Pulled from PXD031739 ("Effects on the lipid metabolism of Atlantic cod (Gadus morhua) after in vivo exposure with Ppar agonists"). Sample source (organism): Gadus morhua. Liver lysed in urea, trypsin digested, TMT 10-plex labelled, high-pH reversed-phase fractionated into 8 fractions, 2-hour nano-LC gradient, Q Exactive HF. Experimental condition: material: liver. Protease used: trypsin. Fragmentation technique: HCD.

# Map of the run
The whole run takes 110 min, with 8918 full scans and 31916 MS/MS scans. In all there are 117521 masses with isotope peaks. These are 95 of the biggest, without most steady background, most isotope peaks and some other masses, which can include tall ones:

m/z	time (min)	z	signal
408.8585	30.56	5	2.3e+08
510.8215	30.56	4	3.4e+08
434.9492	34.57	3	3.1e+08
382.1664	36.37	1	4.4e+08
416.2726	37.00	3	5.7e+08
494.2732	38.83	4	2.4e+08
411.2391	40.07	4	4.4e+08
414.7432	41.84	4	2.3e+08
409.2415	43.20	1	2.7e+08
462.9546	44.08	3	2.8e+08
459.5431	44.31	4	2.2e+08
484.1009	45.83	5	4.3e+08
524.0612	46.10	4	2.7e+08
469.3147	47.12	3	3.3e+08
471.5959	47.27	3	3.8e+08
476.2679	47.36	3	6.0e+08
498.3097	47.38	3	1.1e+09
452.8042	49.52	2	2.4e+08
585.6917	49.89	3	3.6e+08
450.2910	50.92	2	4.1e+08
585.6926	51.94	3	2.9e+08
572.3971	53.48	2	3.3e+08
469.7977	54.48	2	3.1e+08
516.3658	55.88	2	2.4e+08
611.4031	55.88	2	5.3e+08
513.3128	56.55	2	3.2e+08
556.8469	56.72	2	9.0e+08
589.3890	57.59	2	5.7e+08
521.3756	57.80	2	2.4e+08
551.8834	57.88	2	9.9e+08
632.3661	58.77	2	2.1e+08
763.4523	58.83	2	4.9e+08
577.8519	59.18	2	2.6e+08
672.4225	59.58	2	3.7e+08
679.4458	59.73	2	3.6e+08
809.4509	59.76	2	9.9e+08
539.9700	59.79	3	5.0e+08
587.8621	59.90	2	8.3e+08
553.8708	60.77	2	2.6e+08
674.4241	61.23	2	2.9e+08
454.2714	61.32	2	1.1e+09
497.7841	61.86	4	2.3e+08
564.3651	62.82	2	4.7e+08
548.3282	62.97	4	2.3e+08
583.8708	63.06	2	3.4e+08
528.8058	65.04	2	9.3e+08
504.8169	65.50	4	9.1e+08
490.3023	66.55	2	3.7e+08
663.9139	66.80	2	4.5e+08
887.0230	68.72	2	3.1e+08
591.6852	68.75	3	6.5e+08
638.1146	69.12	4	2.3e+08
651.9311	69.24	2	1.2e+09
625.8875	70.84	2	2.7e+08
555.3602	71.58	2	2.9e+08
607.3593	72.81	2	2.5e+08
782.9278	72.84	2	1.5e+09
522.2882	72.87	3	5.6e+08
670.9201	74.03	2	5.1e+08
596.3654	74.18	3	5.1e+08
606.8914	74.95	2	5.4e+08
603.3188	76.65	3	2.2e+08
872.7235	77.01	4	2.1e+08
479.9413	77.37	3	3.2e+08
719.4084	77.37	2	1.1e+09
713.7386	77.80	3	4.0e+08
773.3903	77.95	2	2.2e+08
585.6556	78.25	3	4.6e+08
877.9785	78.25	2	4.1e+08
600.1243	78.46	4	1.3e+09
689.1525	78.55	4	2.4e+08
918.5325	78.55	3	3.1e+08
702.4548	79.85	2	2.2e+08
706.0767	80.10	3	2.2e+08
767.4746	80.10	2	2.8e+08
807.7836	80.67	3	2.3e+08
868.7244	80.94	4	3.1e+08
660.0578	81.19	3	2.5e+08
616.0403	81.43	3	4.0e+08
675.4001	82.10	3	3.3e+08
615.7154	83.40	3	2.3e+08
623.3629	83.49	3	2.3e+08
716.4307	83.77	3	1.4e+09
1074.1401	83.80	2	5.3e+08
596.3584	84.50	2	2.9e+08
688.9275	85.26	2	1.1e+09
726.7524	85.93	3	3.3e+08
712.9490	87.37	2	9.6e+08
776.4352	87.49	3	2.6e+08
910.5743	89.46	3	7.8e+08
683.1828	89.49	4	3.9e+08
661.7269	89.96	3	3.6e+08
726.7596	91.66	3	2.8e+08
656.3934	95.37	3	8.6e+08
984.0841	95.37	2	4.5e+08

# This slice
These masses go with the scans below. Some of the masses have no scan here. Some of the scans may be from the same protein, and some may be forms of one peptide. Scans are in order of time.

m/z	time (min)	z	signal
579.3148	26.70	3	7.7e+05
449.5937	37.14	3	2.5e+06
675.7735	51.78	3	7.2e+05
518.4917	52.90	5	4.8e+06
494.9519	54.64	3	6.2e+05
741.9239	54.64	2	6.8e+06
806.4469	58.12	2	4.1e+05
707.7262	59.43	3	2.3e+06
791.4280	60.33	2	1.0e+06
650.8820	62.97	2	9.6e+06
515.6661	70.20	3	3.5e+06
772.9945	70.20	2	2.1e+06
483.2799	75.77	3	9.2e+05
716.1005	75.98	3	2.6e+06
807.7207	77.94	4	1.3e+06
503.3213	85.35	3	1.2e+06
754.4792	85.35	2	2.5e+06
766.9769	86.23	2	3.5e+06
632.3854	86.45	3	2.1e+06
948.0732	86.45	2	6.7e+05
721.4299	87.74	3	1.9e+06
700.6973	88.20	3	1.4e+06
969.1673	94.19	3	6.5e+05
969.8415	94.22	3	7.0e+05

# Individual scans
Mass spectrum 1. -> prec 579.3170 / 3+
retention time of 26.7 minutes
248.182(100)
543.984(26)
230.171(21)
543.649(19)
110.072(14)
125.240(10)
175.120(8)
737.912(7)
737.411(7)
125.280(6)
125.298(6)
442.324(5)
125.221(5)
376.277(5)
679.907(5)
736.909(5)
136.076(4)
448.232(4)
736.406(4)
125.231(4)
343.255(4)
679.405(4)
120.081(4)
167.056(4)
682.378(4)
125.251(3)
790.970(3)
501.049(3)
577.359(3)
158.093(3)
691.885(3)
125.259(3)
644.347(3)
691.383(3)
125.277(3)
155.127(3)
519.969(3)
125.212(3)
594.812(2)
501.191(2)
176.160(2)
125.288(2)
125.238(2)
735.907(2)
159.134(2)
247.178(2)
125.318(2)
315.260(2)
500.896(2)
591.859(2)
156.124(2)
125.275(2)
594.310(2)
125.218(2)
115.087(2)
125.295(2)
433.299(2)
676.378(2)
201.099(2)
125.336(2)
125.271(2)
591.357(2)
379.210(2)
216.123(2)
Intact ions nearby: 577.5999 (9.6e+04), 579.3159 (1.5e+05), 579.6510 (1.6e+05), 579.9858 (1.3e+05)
Labelled peaks: -
Assignment: no reliable match

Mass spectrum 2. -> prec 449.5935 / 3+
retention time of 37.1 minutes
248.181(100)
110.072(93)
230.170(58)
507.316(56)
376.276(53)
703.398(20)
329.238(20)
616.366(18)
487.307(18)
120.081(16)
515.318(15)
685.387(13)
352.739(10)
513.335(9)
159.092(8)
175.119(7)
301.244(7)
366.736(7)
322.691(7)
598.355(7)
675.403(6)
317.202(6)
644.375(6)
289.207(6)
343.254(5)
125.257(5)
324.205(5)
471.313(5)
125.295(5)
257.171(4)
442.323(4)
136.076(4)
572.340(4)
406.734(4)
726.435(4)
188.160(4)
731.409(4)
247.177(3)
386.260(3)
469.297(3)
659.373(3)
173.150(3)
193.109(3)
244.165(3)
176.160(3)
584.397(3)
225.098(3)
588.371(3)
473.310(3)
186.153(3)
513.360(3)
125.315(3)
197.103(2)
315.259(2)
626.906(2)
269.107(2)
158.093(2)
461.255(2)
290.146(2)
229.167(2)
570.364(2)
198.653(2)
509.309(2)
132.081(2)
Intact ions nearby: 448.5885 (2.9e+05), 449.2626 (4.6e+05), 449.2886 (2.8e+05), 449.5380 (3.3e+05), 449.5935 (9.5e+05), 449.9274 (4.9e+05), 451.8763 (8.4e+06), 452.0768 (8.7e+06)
Labelled peaks:
ion	m/z
y1 +K(tmt)	376.276
y2 +M	507.316
y3 +H	644.375
y3²⁺	322.691
y4 +S	731.409
b1 +(tmt)-V	329.238
b2 +W	515.318
b3 +T	616.366
b4 +S	703.398
b3-H2O	598.355
b4-H2O	685.387
a1	301.244
a3	588.371
a4	675.403
SH-CO internal	197.103
SH internal	225.098
HM internal	269.107
imm. H	110.072
imm. W	159.092
tag ion	230.170
Assignment: (tmt)-VWTSHMK(tmt) [99%]
Source protein: 6-phosphofructo-2-kinase domain-containing protein (pfkfb1, A0A8C5CPH2)

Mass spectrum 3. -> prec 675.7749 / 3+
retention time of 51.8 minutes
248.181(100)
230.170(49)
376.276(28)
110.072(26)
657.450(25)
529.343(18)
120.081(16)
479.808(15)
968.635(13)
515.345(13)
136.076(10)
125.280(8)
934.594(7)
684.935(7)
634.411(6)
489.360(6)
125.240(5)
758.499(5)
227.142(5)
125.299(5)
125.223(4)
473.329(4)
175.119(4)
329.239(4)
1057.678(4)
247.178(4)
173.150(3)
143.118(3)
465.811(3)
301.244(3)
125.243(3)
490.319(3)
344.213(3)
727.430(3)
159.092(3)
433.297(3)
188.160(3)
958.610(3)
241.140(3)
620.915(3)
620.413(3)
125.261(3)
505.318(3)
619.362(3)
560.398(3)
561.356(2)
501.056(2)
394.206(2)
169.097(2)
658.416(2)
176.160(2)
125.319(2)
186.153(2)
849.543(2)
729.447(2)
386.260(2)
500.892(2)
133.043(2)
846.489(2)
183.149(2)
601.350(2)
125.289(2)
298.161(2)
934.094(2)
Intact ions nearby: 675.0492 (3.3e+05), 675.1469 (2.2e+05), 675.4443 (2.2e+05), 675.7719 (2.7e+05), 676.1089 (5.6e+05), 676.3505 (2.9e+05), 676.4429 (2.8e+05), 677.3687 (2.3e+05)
Labelled peaks:
ion	m/z
y1 +K(tmt)	376.276
y2 +I	489.360
y3 +A	560.398
y4 +P	657.450
y5 +T	758.499
y7 +PL	968.635
b1 +(tmt)-V	329.239
b2 +G	386.260
b4 +TN	601.350
b5 +K(tmt)	958.610
b5²⁺	479.808
b6 +V	1057.678
b6²⁺	529.343
b8²⁺ +PL	634.411
b9²⁺ +T	684.935
a1	301.244
tag ion	230.170
Assignment: (tmt)-VGTNK(tmt)VPLTPAIK(tmt) [99%]
Source protein: Calcium-transporting ATPase (LOC115545608, A0A8C5CDN6)

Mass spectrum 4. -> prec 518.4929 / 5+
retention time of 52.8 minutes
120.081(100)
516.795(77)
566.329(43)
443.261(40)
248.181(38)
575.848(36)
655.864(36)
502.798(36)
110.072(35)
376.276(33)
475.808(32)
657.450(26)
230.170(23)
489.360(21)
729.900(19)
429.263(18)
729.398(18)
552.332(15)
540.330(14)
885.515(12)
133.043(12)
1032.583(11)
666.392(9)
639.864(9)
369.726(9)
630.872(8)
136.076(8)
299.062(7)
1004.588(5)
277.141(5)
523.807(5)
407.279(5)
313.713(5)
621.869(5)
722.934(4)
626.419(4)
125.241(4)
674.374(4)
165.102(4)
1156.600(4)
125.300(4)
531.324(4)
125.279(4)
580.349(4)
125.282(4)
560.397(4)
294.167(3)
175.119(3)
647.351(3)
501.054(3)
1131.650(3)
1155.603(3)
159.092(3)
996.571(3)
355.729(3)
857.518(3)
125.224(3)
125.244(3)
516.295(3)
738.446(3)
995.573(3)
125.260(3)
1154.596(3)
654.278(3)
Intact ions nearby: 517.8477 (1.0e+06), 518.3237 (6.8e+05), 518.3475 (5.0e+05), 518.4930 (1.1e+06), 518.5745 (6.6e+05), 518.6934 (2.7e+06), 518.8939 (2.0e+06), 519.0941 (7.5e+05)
Labelled peaks:
ion	m/z
y1 +K(tmt)	376.276
y2 +I	489.360
y3 +A	560.397
y4 +P	657.450
y5²⁺ +R	407.279
y6²⁺ +H	475.808
y7²⁺ +E	540.330
y8²⁺ +A	575.848
y9²⁺ +C(cam)	655.864
y10²⁺ +F	729.398
b5	738.446
b5²⁺	369.726
b6 +F	885.515
b6²⁺	443.261
b7 +F	1032.583
b7²⁺	516.795
b8 +V	1131.650
b8²⁺	566.329
b9²⁺ +F	639.864
y7-H2O²⁺	531.324
y9-NH3²⁺	647.351
a6	857.518
a7	1004.588
HR internal	294.167
imm. H	110.072
imm. F	120.081
imm. C(cam)	133.043
tag ion	230.170
y10²⁺ isotope	729.900
Assignment: (tmt)-RPPSAFFVFC(cam)AEHRPAIK(tmt) [99%]
Source protein: High mobility group protein B2 (hmgb2a, A0A8C4ZQW9)

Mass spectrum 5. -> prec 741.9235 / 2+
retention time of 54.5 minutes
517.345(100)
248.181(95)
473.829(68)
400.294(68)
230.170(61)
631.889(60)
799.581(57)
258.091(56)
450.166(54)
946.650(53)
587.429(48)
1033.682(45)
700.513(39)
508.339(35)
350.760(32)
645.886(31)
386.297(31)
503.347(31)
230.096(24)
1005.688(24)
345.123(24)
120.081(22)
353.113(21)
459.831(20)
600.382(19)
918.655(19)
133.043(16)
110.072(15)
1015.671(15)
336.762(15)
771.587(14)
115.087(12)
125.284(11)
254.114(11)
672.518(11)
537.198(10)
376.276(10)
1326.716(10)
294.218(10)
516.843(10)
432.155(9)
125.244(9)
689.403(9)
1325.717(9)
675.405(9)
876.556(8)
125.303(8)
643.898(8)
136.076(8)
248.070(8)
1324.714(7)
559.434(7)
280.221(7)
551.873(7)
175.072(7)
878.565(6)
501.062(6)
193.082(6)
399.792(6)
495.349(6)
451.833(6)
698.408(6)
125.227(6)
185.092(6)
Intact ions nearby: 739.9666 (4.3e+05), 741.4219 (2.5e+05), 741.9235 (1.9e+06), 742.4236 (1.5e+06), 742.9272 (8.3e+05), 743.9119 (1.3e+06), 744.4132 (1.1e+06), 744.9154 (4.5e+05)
Labelled peaks:
ion	m/z
y2 +SS	193.082
y3 +C(cam)	353.113
y4 +P	450.166
y5 +S	537.198
b1 +(tmt)-K(tmt)	587.429
b2 +L	700.513
b3 +V	799.581
b4 +F	946.650
b4²⁺	473.829
b5 +S	1033.682
b5²⁺	517.345
b7²⁺ +PC(cam)	645.886
b8²⁺ +S	689.403
y2-H2O	175.072
y4-H2O	432.155
b5-H2O	1015.671
b5-H2O²⁺	508.339
a1	559.434
a2	672.518
a3	771.587
a4	918.655
a5	1005.688
SP internal	185.092
PC(cam)-CO internal	230.096
C(cam)S internal	248.070
PC(cam) internal	258.091
SPC(cam) internal	345.123
imm. F	120.081
imm. C(cam)	133.043
tag ion	230.170
Assignment: (tmt)-K(tmt)LVFSPC(cam)SS [99%]
Source protein: Caspase-8-like (LOC115548806, A0A8C5FD87)

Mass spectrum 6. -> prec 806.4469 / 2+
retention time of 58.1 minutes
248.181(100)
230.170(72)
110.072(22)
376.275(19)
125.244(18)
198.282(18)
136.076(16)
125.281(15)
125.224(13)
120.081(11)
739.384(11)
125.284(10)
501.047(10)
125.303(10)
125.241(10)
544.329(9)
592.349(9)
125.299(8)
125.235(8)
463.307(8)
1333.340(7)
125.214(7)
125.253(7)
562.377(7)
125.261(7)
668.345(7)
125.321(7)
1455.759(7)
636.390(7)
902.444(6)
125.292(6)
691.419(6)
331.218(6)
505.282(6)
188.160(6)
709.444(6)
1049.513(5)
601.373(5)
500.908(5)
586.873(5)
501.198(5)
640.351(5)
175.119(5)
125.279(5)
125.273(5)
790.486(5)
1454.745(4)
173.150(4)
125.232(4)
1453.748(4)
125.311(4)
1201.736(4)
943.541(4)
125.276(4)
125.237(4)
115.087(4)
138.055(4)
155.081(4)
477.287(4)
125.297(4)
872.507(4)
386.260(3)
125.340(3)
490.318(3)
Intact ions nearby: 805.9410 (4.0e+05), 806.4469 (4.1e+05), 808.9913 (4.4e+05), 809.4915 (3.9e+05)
Labelled peaks:
ion	m/z
y1 +K(tmt)	376.275
y2 +S	463.307
y3 +V	562.377
y4 +F	709.444
y5 +Y	872.507
y6 +A	943.541
b1 +(tmt)-T	331.218
b3 +SS	505.282
b4 +Y	668.345
b5 +A	739.384
b6 +Y	902.444
b7 +F	1049.513
a3	477.287
a4	640.351
imm. F	120.081
imm. Y	136.076
tag ion	230.170
Assignment: (tmt)-TSSYAYFVSK(tmt) via the M+1 peak [99%]
Source protein: High mobility group protein B2 (hmgb2a, A0A8C4ZQW9)

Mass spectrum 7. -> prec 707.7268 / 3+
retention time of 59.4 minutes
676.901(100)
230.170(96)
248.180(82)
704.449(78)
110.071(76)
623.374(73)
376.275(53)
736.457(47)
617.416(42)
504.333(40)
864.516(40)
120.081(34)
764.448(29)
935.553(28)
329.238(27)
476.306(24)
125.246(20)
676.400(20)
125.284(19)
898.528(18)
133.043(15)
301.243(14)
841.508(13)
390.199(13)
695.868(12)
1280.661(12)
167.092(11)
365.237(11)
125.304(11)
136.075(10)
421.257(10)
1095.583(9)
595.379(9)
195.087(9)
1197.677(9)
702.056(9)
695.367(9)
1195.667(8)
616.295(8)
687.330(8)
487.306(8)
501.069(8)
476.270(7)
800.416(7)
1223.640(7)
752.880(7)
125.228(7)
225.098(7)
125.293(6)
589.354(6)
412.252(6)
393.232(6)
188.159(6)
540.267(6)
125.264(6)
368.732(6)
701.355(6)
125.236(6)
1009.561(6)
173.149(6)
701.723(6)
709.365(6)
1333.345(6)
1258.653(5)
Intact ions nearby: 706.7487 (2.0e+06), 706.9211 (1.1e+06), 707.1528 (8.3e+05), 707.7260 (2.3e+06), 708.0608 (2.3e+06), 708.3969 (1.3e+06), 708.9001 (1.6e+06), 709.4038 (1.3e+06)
Labelled peaks:
ion	m/z
y1 +K(tmt)	376.275
y2 +Q	504.333
y3 +L	617.416
y4 +S	704.449
y5 +H	841.508
y5²⁺	421.257
y6 +G	898.528
b1 +(tmt)-V	329.238
b2 +F	476.306
b3 +F	623.374
b4 +I	736.457
b5 +Q	864.516
b6 +A	935.553
b7 +C(cam)	1095.583
b8 +Q	1223.640
b9 +G	1280.661
b10²⁺ +H	709.365
b11²⁺ +S	752.880
y2-NH3	487.306
y5-H2O²⁺	412.252
y7-NH3	1009.561
b12-H2O²⁺	800.416
a1	301.243
a3	595.379
precursor-H2O³⁺	701.723
precursor-NH3³⁺	702.056
GH-CO internal	167.092
GH internal	195.087
HS internal	225.098
imm. H	110.071
imm. F	120.081
imm. C(cam)	133.043
tag ion	230.170
Assignment: (tmt)-VFFIQAC(cam)QGHSLQK(tmt) [99%]
Source protein: Caspase-8-like (LOC115548806, A0A8C5FD87)

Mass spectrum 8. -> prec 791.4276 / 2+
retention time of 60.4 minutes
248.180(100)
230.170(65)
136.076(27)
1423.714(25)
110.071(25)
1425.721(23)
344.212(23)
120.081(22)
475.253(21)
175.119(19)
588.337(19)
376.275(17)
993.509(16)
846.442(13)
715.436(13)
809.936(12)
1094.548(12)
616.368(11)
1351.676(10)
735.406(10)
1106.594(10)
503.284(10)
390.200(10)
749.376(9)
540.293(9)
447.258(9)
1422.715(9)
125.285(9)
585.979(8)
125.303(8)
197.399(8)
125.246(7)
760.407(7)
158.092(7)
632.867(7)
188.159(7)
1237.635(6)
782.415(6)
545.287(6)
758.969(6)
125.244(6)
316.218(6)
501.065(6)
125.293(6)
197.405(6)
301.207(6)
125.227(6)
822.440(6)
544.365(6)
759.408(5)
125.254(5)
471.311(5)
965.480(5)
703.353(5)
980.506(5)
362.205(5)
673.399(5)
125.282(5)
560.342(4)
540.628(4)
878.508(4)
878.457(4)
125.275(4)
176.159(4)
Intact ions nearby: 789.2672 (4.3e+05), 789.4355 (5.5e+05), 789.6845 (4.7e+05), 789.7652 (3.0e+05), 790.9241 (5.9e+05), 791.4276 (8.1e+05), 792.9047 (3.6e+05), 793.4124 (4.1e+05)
Labelled peaks:
ion	m/z
y1 +R	175.119
y8	759.408
y9 +S	846.442
y10 +F	993.509
y11 +L	1106.594
y12 +M	1237.635
b1 +(tmt)-N	344.212
b2 +M	475.253
b3 +L	588.337
b4 +F	735.406
b5 +S	822.440
b7 +GT	980.506
b8 +N	1094.548
y1-NH3	158.092
y11-NH3²⁺	545.287
a1	316.218
a2	447.258
a3	560.342
precursor-NH3²⁺	782.415
imm. F	120.081
tag ion	230.170
y8 isotope	760.407
Assignment: (tmt)-NMLFSGTNIAAGR via the M+1 peak [98%]
Source protein: Calcium-transporting ATPase (LOC115545608, A0A8C5CDN6)

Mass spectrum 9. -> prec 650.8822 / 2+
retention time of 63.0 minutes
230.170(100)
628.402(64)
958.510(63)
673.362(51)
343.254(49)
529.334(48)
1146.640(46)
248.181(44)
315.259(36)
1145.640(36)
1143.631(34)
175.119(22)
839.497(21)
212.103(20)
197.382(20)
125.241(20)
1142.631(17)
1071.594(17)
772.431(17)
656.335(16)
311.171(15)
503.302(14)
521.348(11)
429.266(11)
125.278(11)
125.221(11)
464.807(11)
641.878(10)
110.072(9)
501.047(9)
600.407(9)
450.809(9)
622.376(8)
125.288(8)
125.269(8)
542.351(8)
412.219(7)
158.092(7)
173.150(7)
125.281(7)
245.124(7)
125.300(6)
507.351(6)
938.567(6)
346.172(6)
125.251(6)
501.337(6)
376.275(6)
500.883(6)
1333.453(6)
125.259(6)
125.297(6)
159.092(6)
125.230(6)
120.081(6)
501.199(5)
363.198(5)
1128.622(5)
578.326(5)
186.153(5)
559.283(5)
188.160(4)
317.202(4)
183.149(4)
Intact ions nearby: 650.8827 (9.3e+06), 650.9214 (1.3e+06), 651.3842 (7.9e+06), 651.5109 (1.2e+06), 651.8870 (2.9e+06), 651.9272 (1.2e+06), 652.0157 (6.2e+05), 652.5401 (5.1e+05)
Labelled peaks:
ion	m/z
y1 +R	175.119
y3 +TS	363.198
y6 +PNV	673.362
y7 +V	772.431
y8 +W	958.510
b1 +(tmt)-I	343.254
b2 +W	529.334
b3 +V	628.402
b5 +PN	839.497
b6 +V	938.567
y1-NH3	158.092
y2-NH3	245.124
y3-NH3	346.172
y5-NH3	559.283
y6-NH3	656.335
a1	315.259
a2	501.337
a3	600.407
precursor-H2O²⁺	641.878
PN internal	212.103
VPN internal	311.171
PNVT internal	412.219
imm. W	159.092
tag ion	230.170
Assignment: (tmt)-IWVPNVTSR [99%]
Source protein: 6-phosphofructo-2-kinase domain-containing protein (pfkfb1, A0A8C5CPH2)

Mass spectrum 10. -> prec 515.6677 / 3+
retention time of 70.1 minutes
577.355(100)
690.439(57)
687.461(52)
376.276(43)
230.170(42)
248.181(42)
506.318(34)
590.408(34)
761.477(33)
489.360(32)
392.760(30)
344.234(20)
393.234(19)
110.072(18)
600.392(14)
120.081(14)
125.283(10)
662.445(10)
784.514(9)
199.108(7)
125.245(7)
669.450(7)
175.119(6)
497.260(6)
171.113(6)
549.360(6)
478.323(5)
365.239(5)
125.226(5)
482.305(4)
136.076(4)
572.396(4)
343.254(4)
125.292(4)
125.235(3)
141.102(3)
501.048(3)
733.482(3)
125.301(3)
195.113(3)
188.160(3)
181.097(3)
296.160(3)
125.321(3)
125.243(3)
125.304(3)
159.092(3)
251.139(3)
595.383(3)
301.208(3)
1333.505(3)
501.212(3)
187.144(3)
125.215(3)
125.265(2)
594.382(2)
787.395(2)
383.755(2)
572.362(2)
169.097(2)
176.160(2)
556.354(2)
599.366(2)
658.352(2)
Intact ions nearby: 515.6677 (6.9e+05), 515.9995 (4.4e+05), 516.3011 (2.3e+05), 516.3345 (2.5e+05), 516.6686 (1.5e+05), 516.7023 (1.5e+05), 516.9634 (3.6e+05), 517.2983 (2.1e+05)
Labelled peaks:
ion	m/z
y1 +K(tmt)	376.276
y2 +I	489.360
y3 +T	590.408
y4 +P	687.461
y4²⁺	344.234
y5 +P	784.514
y5²⁺	392.760
b1 +(tmt)-Y	393.234
b2 +L	506.318
b3 +A	577.355
b4 +I	690.439
b5 +A	761.477
y3-H2O	572.396
y4-H2O	669.450
y5-H2O²⁺	383.755
a1	365.239
a2	478.323
a3	549.360
a4	662.445
a5	733.482
AP-CO internal	141.102
AP internal	169.097
PT-CO internal	171.113
PT-H2O internal	181.097
PP internal	195.113
PT internal	199.108
PPT internal	296.160
imm. Y	136.076
tag ion	230.170
Assignment: (tmt)-YLAIAPPTIK(tmt) [99%]
Source protein: DNA damage-binding protein 1 (ddb1, A0A8C4ZTN9)

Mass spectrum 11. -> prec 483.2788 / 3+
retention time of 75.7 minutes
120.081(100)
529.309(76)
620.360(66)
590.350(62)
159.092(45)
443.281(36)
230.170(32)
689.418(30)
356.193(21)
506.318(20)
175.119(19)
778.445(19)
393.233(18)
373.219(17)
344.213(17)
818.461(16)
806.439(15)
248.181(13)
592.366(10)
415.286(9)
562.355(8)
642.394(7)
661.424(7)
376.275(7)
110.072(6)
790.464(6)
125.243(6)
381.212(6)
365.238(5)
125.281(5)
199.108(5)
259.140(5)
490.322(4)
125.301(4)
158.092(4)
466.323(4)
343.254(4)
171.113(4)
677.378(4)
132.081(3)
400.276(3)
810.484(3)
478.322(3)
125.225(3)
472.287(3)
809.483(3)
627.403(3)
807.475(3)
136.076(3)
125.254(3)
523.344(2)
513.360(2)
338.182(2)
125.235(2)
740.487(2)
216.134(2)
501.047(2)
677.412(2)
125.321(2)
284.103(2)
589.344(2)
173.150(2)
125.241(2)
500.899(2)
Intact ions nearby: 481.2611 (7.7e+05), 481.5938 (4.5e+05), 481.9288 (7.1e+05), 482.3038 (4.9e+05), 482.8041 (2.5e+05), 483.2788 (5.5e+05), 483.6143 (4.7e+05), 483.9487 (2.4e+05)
Labelled peaks:
ion	m/z
y1 +R	175.119
y3 +PT	373.219
y4 +V	472.287
y5 +G	529.309
y6 +I	642.394
b1 +(tmt)-Y	393.233
b2 +L	506.318
b3 +N	620.360
b4 +W	806.439
y1-NH3	158.092
y2-NH3	259.140
y3-NH3	356.193
a1	365.238
a2	478.322
a3	592.366
a4	778.445
IG internal	171.113
PT internal	199.108
imm. Y	136.076
imm. W	159.092
tag ion	230.170
Assignment: (tmt)-YLNWIGVPTR [99%]
Source protein: 6-phosphofructo-2-kinase domain-containing protein (pfkfb1, A0A8C5CPH2)

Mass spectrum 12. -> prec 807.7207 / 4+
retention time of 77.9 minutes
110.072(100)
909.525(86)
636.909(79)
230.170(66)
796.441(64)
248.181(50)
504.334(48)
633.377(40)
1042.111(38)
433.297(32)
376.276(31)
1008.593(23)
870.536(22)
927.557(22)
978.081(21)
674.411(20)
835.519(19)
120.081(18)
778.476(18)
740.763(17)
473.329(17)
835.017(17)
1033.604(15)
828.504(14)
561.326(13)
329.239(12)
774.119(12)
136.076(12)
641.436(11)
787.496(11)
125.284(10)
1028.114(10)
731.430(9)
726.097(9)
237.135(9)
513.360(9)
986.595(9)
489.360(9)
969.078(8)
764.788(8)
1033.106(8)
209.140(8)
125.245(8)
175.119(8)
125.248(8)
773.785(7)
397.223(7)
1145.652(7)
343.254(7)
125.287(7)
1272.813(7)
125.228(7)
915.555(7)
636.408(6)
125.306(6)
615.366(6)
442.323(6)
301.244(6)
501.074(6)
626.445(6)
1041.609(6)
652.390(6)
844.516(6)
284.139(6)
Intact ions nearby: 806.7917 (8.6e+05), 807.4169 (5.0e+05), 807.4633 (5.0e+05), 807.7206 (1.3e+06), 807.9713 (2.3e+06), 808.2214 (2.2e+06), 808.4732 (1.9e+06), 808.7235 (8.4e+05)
Labelled peaks:
ion	m/z
y1 +K(tmt)	376.276
y2 +P	473.329
y8²⁺	641.436
b1 +(tmt)-L	343.254
b2 +V	442.323
b3 +A	513.360
b4 +I	626.445
b6 +SD	828.504
imm. H	110.072
imm. F	120.081
tag ion	230.170
Assignment: (tmt)-LVAISDITSAFNGEHC(cam)PALLGK(tmt)PK(tmt) via the M+2 peak [55%]; else (tmt)-LVAISDITSAFN(deam)GEHC(cam)PALLGK(tmt)PK(tmt) via the M+1 peak [15%]
Either deamidation, or the instrument picked a heavier isotope.
Source protein: Caspase-8-like (LOC115548806, A0A8C5FD87), if the peptide is right

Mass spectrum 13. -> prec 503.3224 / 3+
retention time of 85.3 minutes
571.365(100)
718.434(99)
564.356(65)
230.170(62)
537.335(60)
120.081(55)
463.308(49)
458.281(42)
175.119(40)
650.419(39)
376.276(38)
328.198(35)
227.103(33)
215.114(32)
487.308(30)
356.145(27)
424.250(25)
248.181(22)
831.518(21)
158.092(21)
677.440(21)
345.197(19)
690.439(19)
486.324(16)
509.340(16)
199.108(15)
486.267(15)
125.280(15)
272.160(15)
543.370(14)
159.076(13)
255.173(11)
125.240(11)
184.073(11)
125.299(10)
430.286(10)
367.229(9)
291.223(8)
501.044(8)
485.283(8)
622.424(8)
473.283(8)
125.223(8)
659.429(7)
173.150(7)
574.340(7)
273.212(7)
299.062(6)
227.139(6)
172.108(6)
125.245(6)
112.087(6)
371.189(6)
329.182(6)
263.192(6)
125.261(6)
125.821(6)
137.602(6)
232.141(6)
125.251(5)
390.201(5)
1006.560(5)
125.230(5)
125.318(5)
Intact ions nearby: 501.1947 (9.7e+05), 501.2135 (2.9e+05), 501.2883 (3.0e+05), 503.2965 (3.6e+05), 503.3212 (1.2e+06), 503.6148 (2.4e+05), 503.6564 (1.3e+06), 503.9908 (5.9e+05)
Labelled peaks:
ion	m/z
y1 +K(tmt)	376.276
y2 +S	463.308
y3 +T	564.356
y4 +L	677.440
b1 +(tmt)-D	345.197
b2 +L	458.281
b3 +L	571.365
b4 +F	718.434
b5 +I	831.518
y4-H2O	659.429
a2	430.286
a3	543.370
a4	690.439
imm. F	120.081
tag ion	230.170
Assignment: (tmt)-DLLFILTSK(tmt) [99%]
Source protein: DNA damage-binding protein 1 (ddb1, A0A8C4ZTN9)

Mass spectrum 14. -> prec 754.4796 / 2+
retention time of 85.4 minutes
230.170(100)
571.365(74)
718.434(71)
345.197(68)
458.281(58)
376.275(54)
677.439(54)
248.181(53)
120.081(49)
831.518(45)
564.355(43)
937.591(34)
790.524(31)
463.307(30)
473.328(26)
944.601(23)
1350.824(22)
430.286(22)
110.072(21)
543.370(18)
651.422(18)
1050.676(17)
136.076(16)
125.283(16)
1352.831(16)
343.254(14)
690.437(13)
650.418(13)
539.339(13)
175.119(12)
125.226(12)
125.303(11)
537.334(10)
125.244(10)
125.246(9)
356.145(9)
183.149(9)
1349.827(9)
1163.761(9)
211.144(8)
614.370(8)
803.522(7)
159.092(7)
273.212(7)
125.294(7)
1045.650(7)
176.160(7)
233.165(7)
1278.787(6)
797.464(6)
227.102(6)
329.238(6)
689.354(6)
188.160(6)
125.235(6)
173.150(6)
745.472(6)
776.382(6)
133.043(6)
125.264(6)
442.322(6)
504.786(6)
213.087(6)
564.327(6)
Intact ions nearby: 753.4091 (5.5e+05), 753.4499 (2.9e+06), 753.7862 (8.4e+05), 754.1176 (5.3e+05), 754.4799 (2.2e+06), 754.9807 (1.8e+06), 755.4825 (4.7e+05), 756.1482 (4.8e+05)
Same neutral mass as scan 13, at another charge and at about the same time. Shared peaks include scan 13's b2, b3, b4, b5, y1, y2, y3 and y4.
Labelled peaks:
ion	m/z
y1 +K(tmt)	376.275
y2 +S	463.307
y3 +T	564.355
y4 +L	677.439
y5 +I	790.524
y6 +F	937.591
y7 +L	1050.676
y8 +L	1163.761
b1 +(tmt)-D	345.197
b2 +L	458.281
b3 +L	571.365
b4 +F	718.434
b5 +I	831.518
b6 +L	944.601
b7 +T	1045.650
a2	430.286
a3	543.370
a4	690.437
a5	803.522
precursor-H2O²⁺	745.472
imm. F	120.081
tag ion	230.170
Assignment: (tmt)-DLLFILTSK(tmt) [99%]
Source protein: DNA damage-binding protein 1 (ddb1, A0A8C4ZTN9)

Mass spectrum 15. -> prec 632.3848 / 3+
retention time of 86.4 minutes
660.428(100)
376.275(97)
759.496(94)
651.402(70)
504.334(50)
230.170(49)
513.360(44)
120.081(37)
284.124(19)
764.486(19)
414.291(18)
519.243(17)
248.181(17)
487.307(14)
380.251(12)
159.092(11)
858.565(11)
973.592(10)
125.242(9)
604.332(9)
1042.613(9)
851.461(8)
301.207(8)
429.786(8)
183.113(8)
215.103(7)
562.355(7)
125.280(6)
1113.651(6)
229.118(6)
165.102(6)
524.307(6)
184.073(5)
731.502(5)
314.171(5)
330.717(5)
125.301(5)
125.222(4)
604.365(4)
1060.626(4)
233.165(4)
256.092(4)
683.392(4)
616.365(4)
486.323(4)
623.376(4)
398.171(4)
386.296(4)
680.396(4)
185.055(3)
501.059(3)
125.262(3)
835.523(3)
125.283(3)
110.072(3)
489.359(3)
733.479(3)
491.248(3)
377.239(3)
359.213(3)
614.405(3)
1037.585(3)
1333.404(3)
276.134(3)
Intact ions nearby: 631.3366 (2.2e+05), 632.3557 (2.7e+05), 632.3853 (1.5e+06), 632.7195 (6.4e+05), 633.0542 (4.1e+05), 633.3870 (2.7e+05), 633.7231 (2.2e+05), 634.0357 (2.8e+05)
Labelled peaks:
ion	m/z
y1 +K(tmt)	376.275
y2 +Q	504.334
y3 +F	651.402
y4 +I	764.486
y5 +A	835.523
y7 +DS	1037.585
b1 +(tmt)-A	301.207
b2 +I	414.291
b3 +V	513.360
b4 +F	660.428
b5 +V	759.496
b6 +V	858.565
b7 +D	973.592
b8 +S	1060.626
y2-H2O	486.323
y2-NH3	487.307
b8-H2O	1042.613
b9-H2O	1113.651
a2	386.296
a5	731.502
VD internal	215.103
FQ internal	276.134
VVD internal	314.171
imm. F	120.081
tag ion	230.170
Assignment: (tmt)-AIVFVVDSAIFQK(tmt) [99%]
Source protein: Signal recognition particle receptor subunit beta (srprb, A0A8C4YWG8)

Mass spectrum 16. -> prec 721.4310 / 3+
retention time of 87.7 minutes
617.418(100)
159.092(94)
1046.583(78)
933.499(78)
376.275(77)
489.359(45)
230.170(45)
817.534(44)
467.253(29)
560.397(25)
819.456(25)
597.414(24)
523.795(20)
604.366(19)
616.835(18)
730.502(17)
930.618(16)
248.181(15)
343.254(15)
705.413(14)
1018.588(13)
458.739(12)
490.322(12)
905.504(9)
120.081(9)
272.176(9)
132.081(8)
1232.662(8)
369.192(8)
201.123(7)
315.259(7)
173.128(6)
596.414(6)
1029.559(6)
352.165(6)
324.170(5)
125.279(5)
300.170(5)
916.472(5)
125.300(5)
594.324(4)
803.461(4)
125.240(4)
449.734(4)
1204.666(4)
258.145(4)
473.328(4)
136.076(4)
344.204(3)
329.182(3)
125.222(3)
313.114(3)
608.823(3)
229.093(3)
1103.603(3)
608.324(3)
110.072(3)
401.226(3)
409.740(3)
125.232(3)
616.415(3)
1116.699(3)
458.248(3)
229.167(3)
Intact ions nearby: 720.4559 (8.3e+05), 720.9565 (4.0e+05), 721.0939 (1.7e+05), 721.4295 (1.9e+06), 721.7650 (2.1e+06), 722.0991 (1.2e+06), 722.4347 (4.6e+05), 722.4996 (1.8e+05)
Labelled peaks:
ion	m/z
y1 +K(tmt)	376.275
y2 +I	489.359
y3 +A	560.397
y4 +G	617.418
y5 +L	730.502
y6 +S	817.534
y7 +I	930.618
y8 +W	1116.699
b1 +(tmt)-I	343.254
b2 +F	490.322
b3 +N	604.366
b4 +T	705.413
b5 +N	819.456
b6 +N	933.499
b7 +L	1046.583
b8 +W	1232.662
b6-NH3	916.472
b7-NH3	1029.559
a1	315.259
a6	905.504
a7	1018.588
a8	1204.666
IS-CO internal	173.128
IS internal	201.123
NN internal	229.093
SLG internal	258.145
LW-CO internal	272.176
LW internal	300.170
SLGA internal	329.182
imm. F	120.081
imm. W	159.092
tag ion	230.170
Assignment: (tmt)-IFNTNNLWISLGAIK(tmt) [99%]
Source protein: UTP--glucose-1-phosphate uridylyltransferase (UGP2, A0A8C4ZC28)

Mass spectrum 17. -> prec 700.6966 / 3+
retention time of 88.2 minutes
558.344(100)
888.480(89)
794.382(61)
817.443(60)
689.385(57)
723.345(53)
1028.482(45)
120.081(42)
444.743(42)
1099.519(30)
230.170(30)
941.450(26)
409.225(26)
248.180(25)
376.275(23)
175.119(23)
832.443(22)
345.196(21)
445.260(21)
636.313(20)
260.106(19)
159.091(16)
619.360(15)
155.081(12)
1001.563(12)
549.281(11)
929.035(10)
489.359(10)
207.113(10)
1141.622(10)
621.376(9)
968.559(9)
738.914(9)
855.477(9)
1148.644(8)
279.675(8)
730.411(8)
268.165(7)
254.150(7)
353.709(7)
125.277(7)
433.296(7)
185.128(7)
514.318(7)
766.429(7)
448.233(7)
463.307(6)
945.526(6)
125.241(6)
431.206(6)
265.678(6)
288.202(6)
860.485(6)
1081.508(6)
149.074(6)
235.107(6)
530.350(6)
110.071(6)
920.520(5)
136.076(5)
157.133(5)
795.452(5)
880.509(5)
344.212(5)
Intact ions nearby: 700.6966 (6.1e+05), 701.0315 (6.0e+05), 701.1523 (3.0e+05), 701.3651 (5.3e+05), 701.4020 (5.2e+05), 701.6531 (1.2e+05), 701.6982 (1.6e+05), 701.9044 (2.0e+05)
Labelled peaks:
ion	m/z
y1 +R	175.119
y2 +I	288.202
y3 +C(cam)	448.233
y4 +T	549.281
y5 +S	636.313
y6 +S	723.345
y7 +A	794.382
y8 +F	941.450
y9 +S	1028.482
y10 +A	1099.519
b1 +(tmt)-N	344.212
b2 +T	445.260
b3 +I	558.344
b4 +M	689.385
b5 +Q	817.443
b6 +A	888.480
b7 +L	1001.563
y3-NH3	431.206
y10-H2O	1081.508
b9-H2O	1141.622
a3	530.350
a6	860.485
AL-CO internal	157.133
AL internal	185.128
SF-CO internal	207.113
SF internal	235.107
MQ internal	260.106
imm. F	120.081
tag ion	230.170
Assignment: (tmt)-NTIMQALASFASSTC(cam)IR [99%]
Source protein: Metalloendopeptidase (A0A8C5CX04)

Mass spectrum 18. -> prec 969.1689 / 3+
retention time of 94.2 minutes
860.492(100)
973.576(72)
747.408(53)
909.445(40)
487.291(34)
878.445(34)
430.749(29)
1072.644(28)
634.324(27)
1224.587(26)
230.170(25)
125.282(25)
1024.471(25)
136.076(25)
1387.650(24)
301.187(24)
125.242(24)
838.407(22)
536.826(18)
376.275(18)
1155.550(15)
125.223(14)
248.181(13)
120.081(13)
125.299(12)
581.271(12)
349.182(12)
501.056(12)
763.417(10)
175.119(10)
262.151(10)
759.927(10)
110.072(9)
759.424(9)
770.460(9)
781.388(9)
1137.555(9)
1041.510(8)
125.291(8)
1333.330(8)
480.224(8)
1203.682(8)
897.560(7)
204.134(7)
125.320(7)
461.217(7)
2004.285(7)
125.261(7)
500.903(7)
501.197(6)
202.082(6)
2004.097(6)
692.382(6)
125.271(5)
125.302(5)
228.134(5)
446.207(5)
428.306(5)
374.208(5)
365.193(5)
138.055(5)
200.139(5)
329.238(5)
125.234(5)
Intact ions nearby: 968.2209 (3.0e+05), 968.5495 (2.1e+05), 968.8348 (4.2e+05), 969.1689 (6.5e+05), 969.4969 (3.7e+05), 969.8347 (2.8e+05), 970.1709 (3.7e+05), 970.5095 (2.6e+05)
Labelled peaks:
ion	m/z
y1 +R	175.119
y2 +S	262.151
y3 +S	349.182
y4 +M	480.224
y5 +T	581.271
y7 +SL	781.388
y8 +G	838.407
y9 +A	909.445
y10 +D	1024.471
y11 +L	1137.555
y12 +S	1224.587
y13 +Y	1387.650
b4	634.324
b5 +L	747.408
b6 +L	860.492
b7 +L	973.576
b8 +V	1072.644
b9 +M	1203.682
NL-CO internal	200.139
SN internal	202.082
NL internal	228.134
MSNL internal	446.207
imm. Y	136.076
tag ion	230.170
Assignment: (tmt)-TTSDLLLVMSNLYSLDAGSLTMSSR via the M+1 peak [99%]
Source protein: UTP--glucose-1-phosphate uridylyltransferase (UGP2, A0A8C4ZC28)

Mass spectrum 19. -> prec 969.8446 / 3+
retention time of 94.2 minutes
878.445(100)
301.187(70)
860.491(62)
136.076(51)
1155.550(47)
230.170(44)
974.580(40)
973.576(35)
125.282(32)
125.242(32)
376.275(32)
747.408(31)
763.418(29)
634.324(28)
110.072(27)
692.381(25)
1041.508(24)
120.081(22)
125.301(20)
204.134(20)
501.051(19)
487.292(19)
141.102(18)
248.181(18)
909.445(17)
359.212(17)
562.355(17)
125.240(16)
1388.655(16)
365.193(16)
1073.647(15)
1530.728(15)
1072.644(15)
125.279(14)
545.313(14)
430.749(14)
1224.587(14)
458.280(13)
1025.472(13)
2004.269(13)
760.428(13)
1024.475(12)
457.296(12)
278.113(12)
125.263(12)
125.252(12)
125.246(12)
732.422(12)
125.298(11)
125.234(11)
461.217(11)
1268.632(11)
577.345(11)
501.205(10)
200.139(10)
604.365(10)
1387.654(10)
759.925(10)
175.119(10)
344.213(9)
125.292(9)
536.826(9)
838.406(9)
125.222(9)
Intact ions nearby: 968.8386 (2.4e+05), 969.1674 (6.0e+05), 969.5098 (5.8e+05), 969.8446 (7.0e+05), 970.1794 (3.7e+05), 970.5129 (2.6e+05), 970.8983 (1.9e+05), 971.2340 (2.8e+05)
Labelled peaks:
ion	m/z
y1 +R	175.119
y8	838.406
y9 +A	909.445
y10 +D	1024.475
y12 +SL	1224.587
y13 +Y	1387.654
b4	634.324
b5 +L	747.408
b6 +L	860.491
b7 +L	973.576
b8 +V	1072.644
imm. Y	136.076
tag ion	230.170
b7 isotope	974.580
y10 isotope	1025.472
b8 isotope	1073.647
y13 isotope	1388.655
Assignment: (tmt)-TTSDLLLVMSNLYSLDAGSLTMSSR via the M+3 peak [80%]; else (tmt)-TTSDLLLVMSN(deam)LYSLDAGSLTMSSR via the M+2 peak [10%]
Either deamidation, or the instrument picked a heavier isotope.
Source protein: UTP--glucose-1-phosphate uridylyltransferase (UGP2, A0A8C4ZC28)

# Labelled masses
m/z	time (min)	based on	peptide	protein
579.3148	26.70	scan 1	unknown	-
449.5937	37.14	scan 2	(tmt)-VWTSHMK(tmt)	pfkfb1
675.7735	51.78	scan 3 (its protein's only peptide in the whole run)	(tmt)-VGTNK(tmt)VPLTPAIK(tmt)	Calcium-transporting ATPase (A0A8C5CDN6) (rests on one peptide)
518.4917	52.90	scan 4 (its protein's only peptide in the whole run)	(tmt)-RPPSAFFVFC(cam)AEHRPAIK(tmt)	hmgb2a (rests on one peptide)
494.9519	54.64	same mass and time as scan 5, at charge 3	(tmt)-K(tmt)LVFSPC(cam)SS	Caspase-8-like (A0A8C5FD87)
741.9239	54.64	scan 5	(tmt)-K(tmt)LVFSPC(cam)SS	Caspase-8-like (A0A8C5FD87)
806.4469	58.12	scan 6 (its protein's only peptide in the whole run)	(tmt)-TSSYAYFVSK(tmt) via the M+1 peak	hmgb2a (rests on one peptide)
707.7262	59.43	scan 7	(tmt)-VFFIQAC(cam)QGHSLQK(tmt)	Caspase-8-like (A0A8C5FD87)
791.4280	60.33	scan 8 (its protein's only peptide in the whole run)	(tmt)-NMLFSGTNIAAGR via the M+1 peak	Calcium-transporting ATPase (A0A8C5CDN6) (rests on one peptide)
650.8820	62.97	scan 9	(tmt)-IWVPNVTSR	pfkfb1
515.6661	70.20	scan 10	(tmt)-YLAIAPPTIK(tmt)	ddb1
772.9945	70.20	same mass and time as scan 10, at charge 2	(tmt)-YLAIAPPTIK(tmt)	ddb1
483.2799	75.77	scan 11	(tmt)-YLNWIGVPTR	pfkfb1
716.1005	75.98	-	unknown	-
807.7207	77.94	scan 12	(tmt)-LVAISDITSAFNGEHC(cam)PALLGK(tmt)PK(tmt) via the M+2 peak (uncertain)	Caspase-8-like (A0A8C5FD87), if the peptide is right
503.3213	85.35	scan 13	(tmt)-DLLFILTSK(tmt)	ddb1
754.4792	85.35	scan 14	(tmt)-DLLFILTSK(tmt)	ddb1
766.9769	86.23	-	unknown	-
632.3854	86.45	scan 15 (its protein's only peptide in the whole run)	(tmt)-AIVFVVDSAIFQK(tmt)	srprb (rests on one peptide)
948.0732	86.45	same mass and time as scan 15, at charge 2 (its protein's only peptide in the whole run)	(tmt)-AIVFVVDSAIFQK(tmt)	srprb (rests on one peptide)
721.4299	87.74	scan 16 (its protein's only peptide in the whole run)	(tmt)-IFNTNNLWISLGAIK(tmt)	UGP2 (rests on one peptide)
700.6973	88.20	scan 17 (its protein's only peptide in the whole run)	(tmt)-NTIMQALASFASSTC(cam)IR	Metalloendopeptidase (A0A8C5CX04) (rests on one peptide)
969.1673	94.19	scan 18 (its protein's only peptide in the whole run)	(tmt)-TTSDLLLVMSNLYSLDAGSLTMSSR via the M+1 peak	UGP2 (rests on one peptide)
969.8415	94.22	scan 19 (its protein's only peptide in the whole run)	(tmt)-TTSDLLLVMSNLYSLDAGSLTMSSR via the M+3 peak (uncertain)	UGP2 (rests on one peptide)

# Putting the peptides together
- Scans 2, 9 and 11: 3 peptides of 6-phosphofructo-2-kinase domain-containing protein (pfkfb1, A0A8C5CPH2). These scans cover residues 20-28, 67-76 and 304-310 of its 474 residues.
- Scans 3 and 8: 2 peptides of Calcium-transporting ATPase (LOC115545608, A0A8C5CDN6). These scans cover residues 206-218 and 528-540 of its 1047 residues.
- Scans 4 and 6: 2 peptides of High mobility group protein B2 (hmgb2a, A0A8C4ZQW9). These scans cover residues 12-21 and 97-114 of its 213 residues.
- Scans 5 and 7: 2 peptides of Caspase-8-like (LOC115548806, A0A8C5FD87). These scans cover residues 272-285 and 389-397 of its 397 residues. Scan 12 may belong here too.
- Scans 10, 13 and 14: 2 peptides of DNA damage-binding protein 1 (ddb1, A0A8C4ZTN9). These scans cover residues 75-83 and 245-254 of its 1137 residues.
- Scans 16, 18 and 19: 2 peptides of UTP--glucose-1-phosphate uridylyltransferase (UGP2, A0A8C4ZC28). These scans cover residues 326-340 and 397-421 of its 552 residues.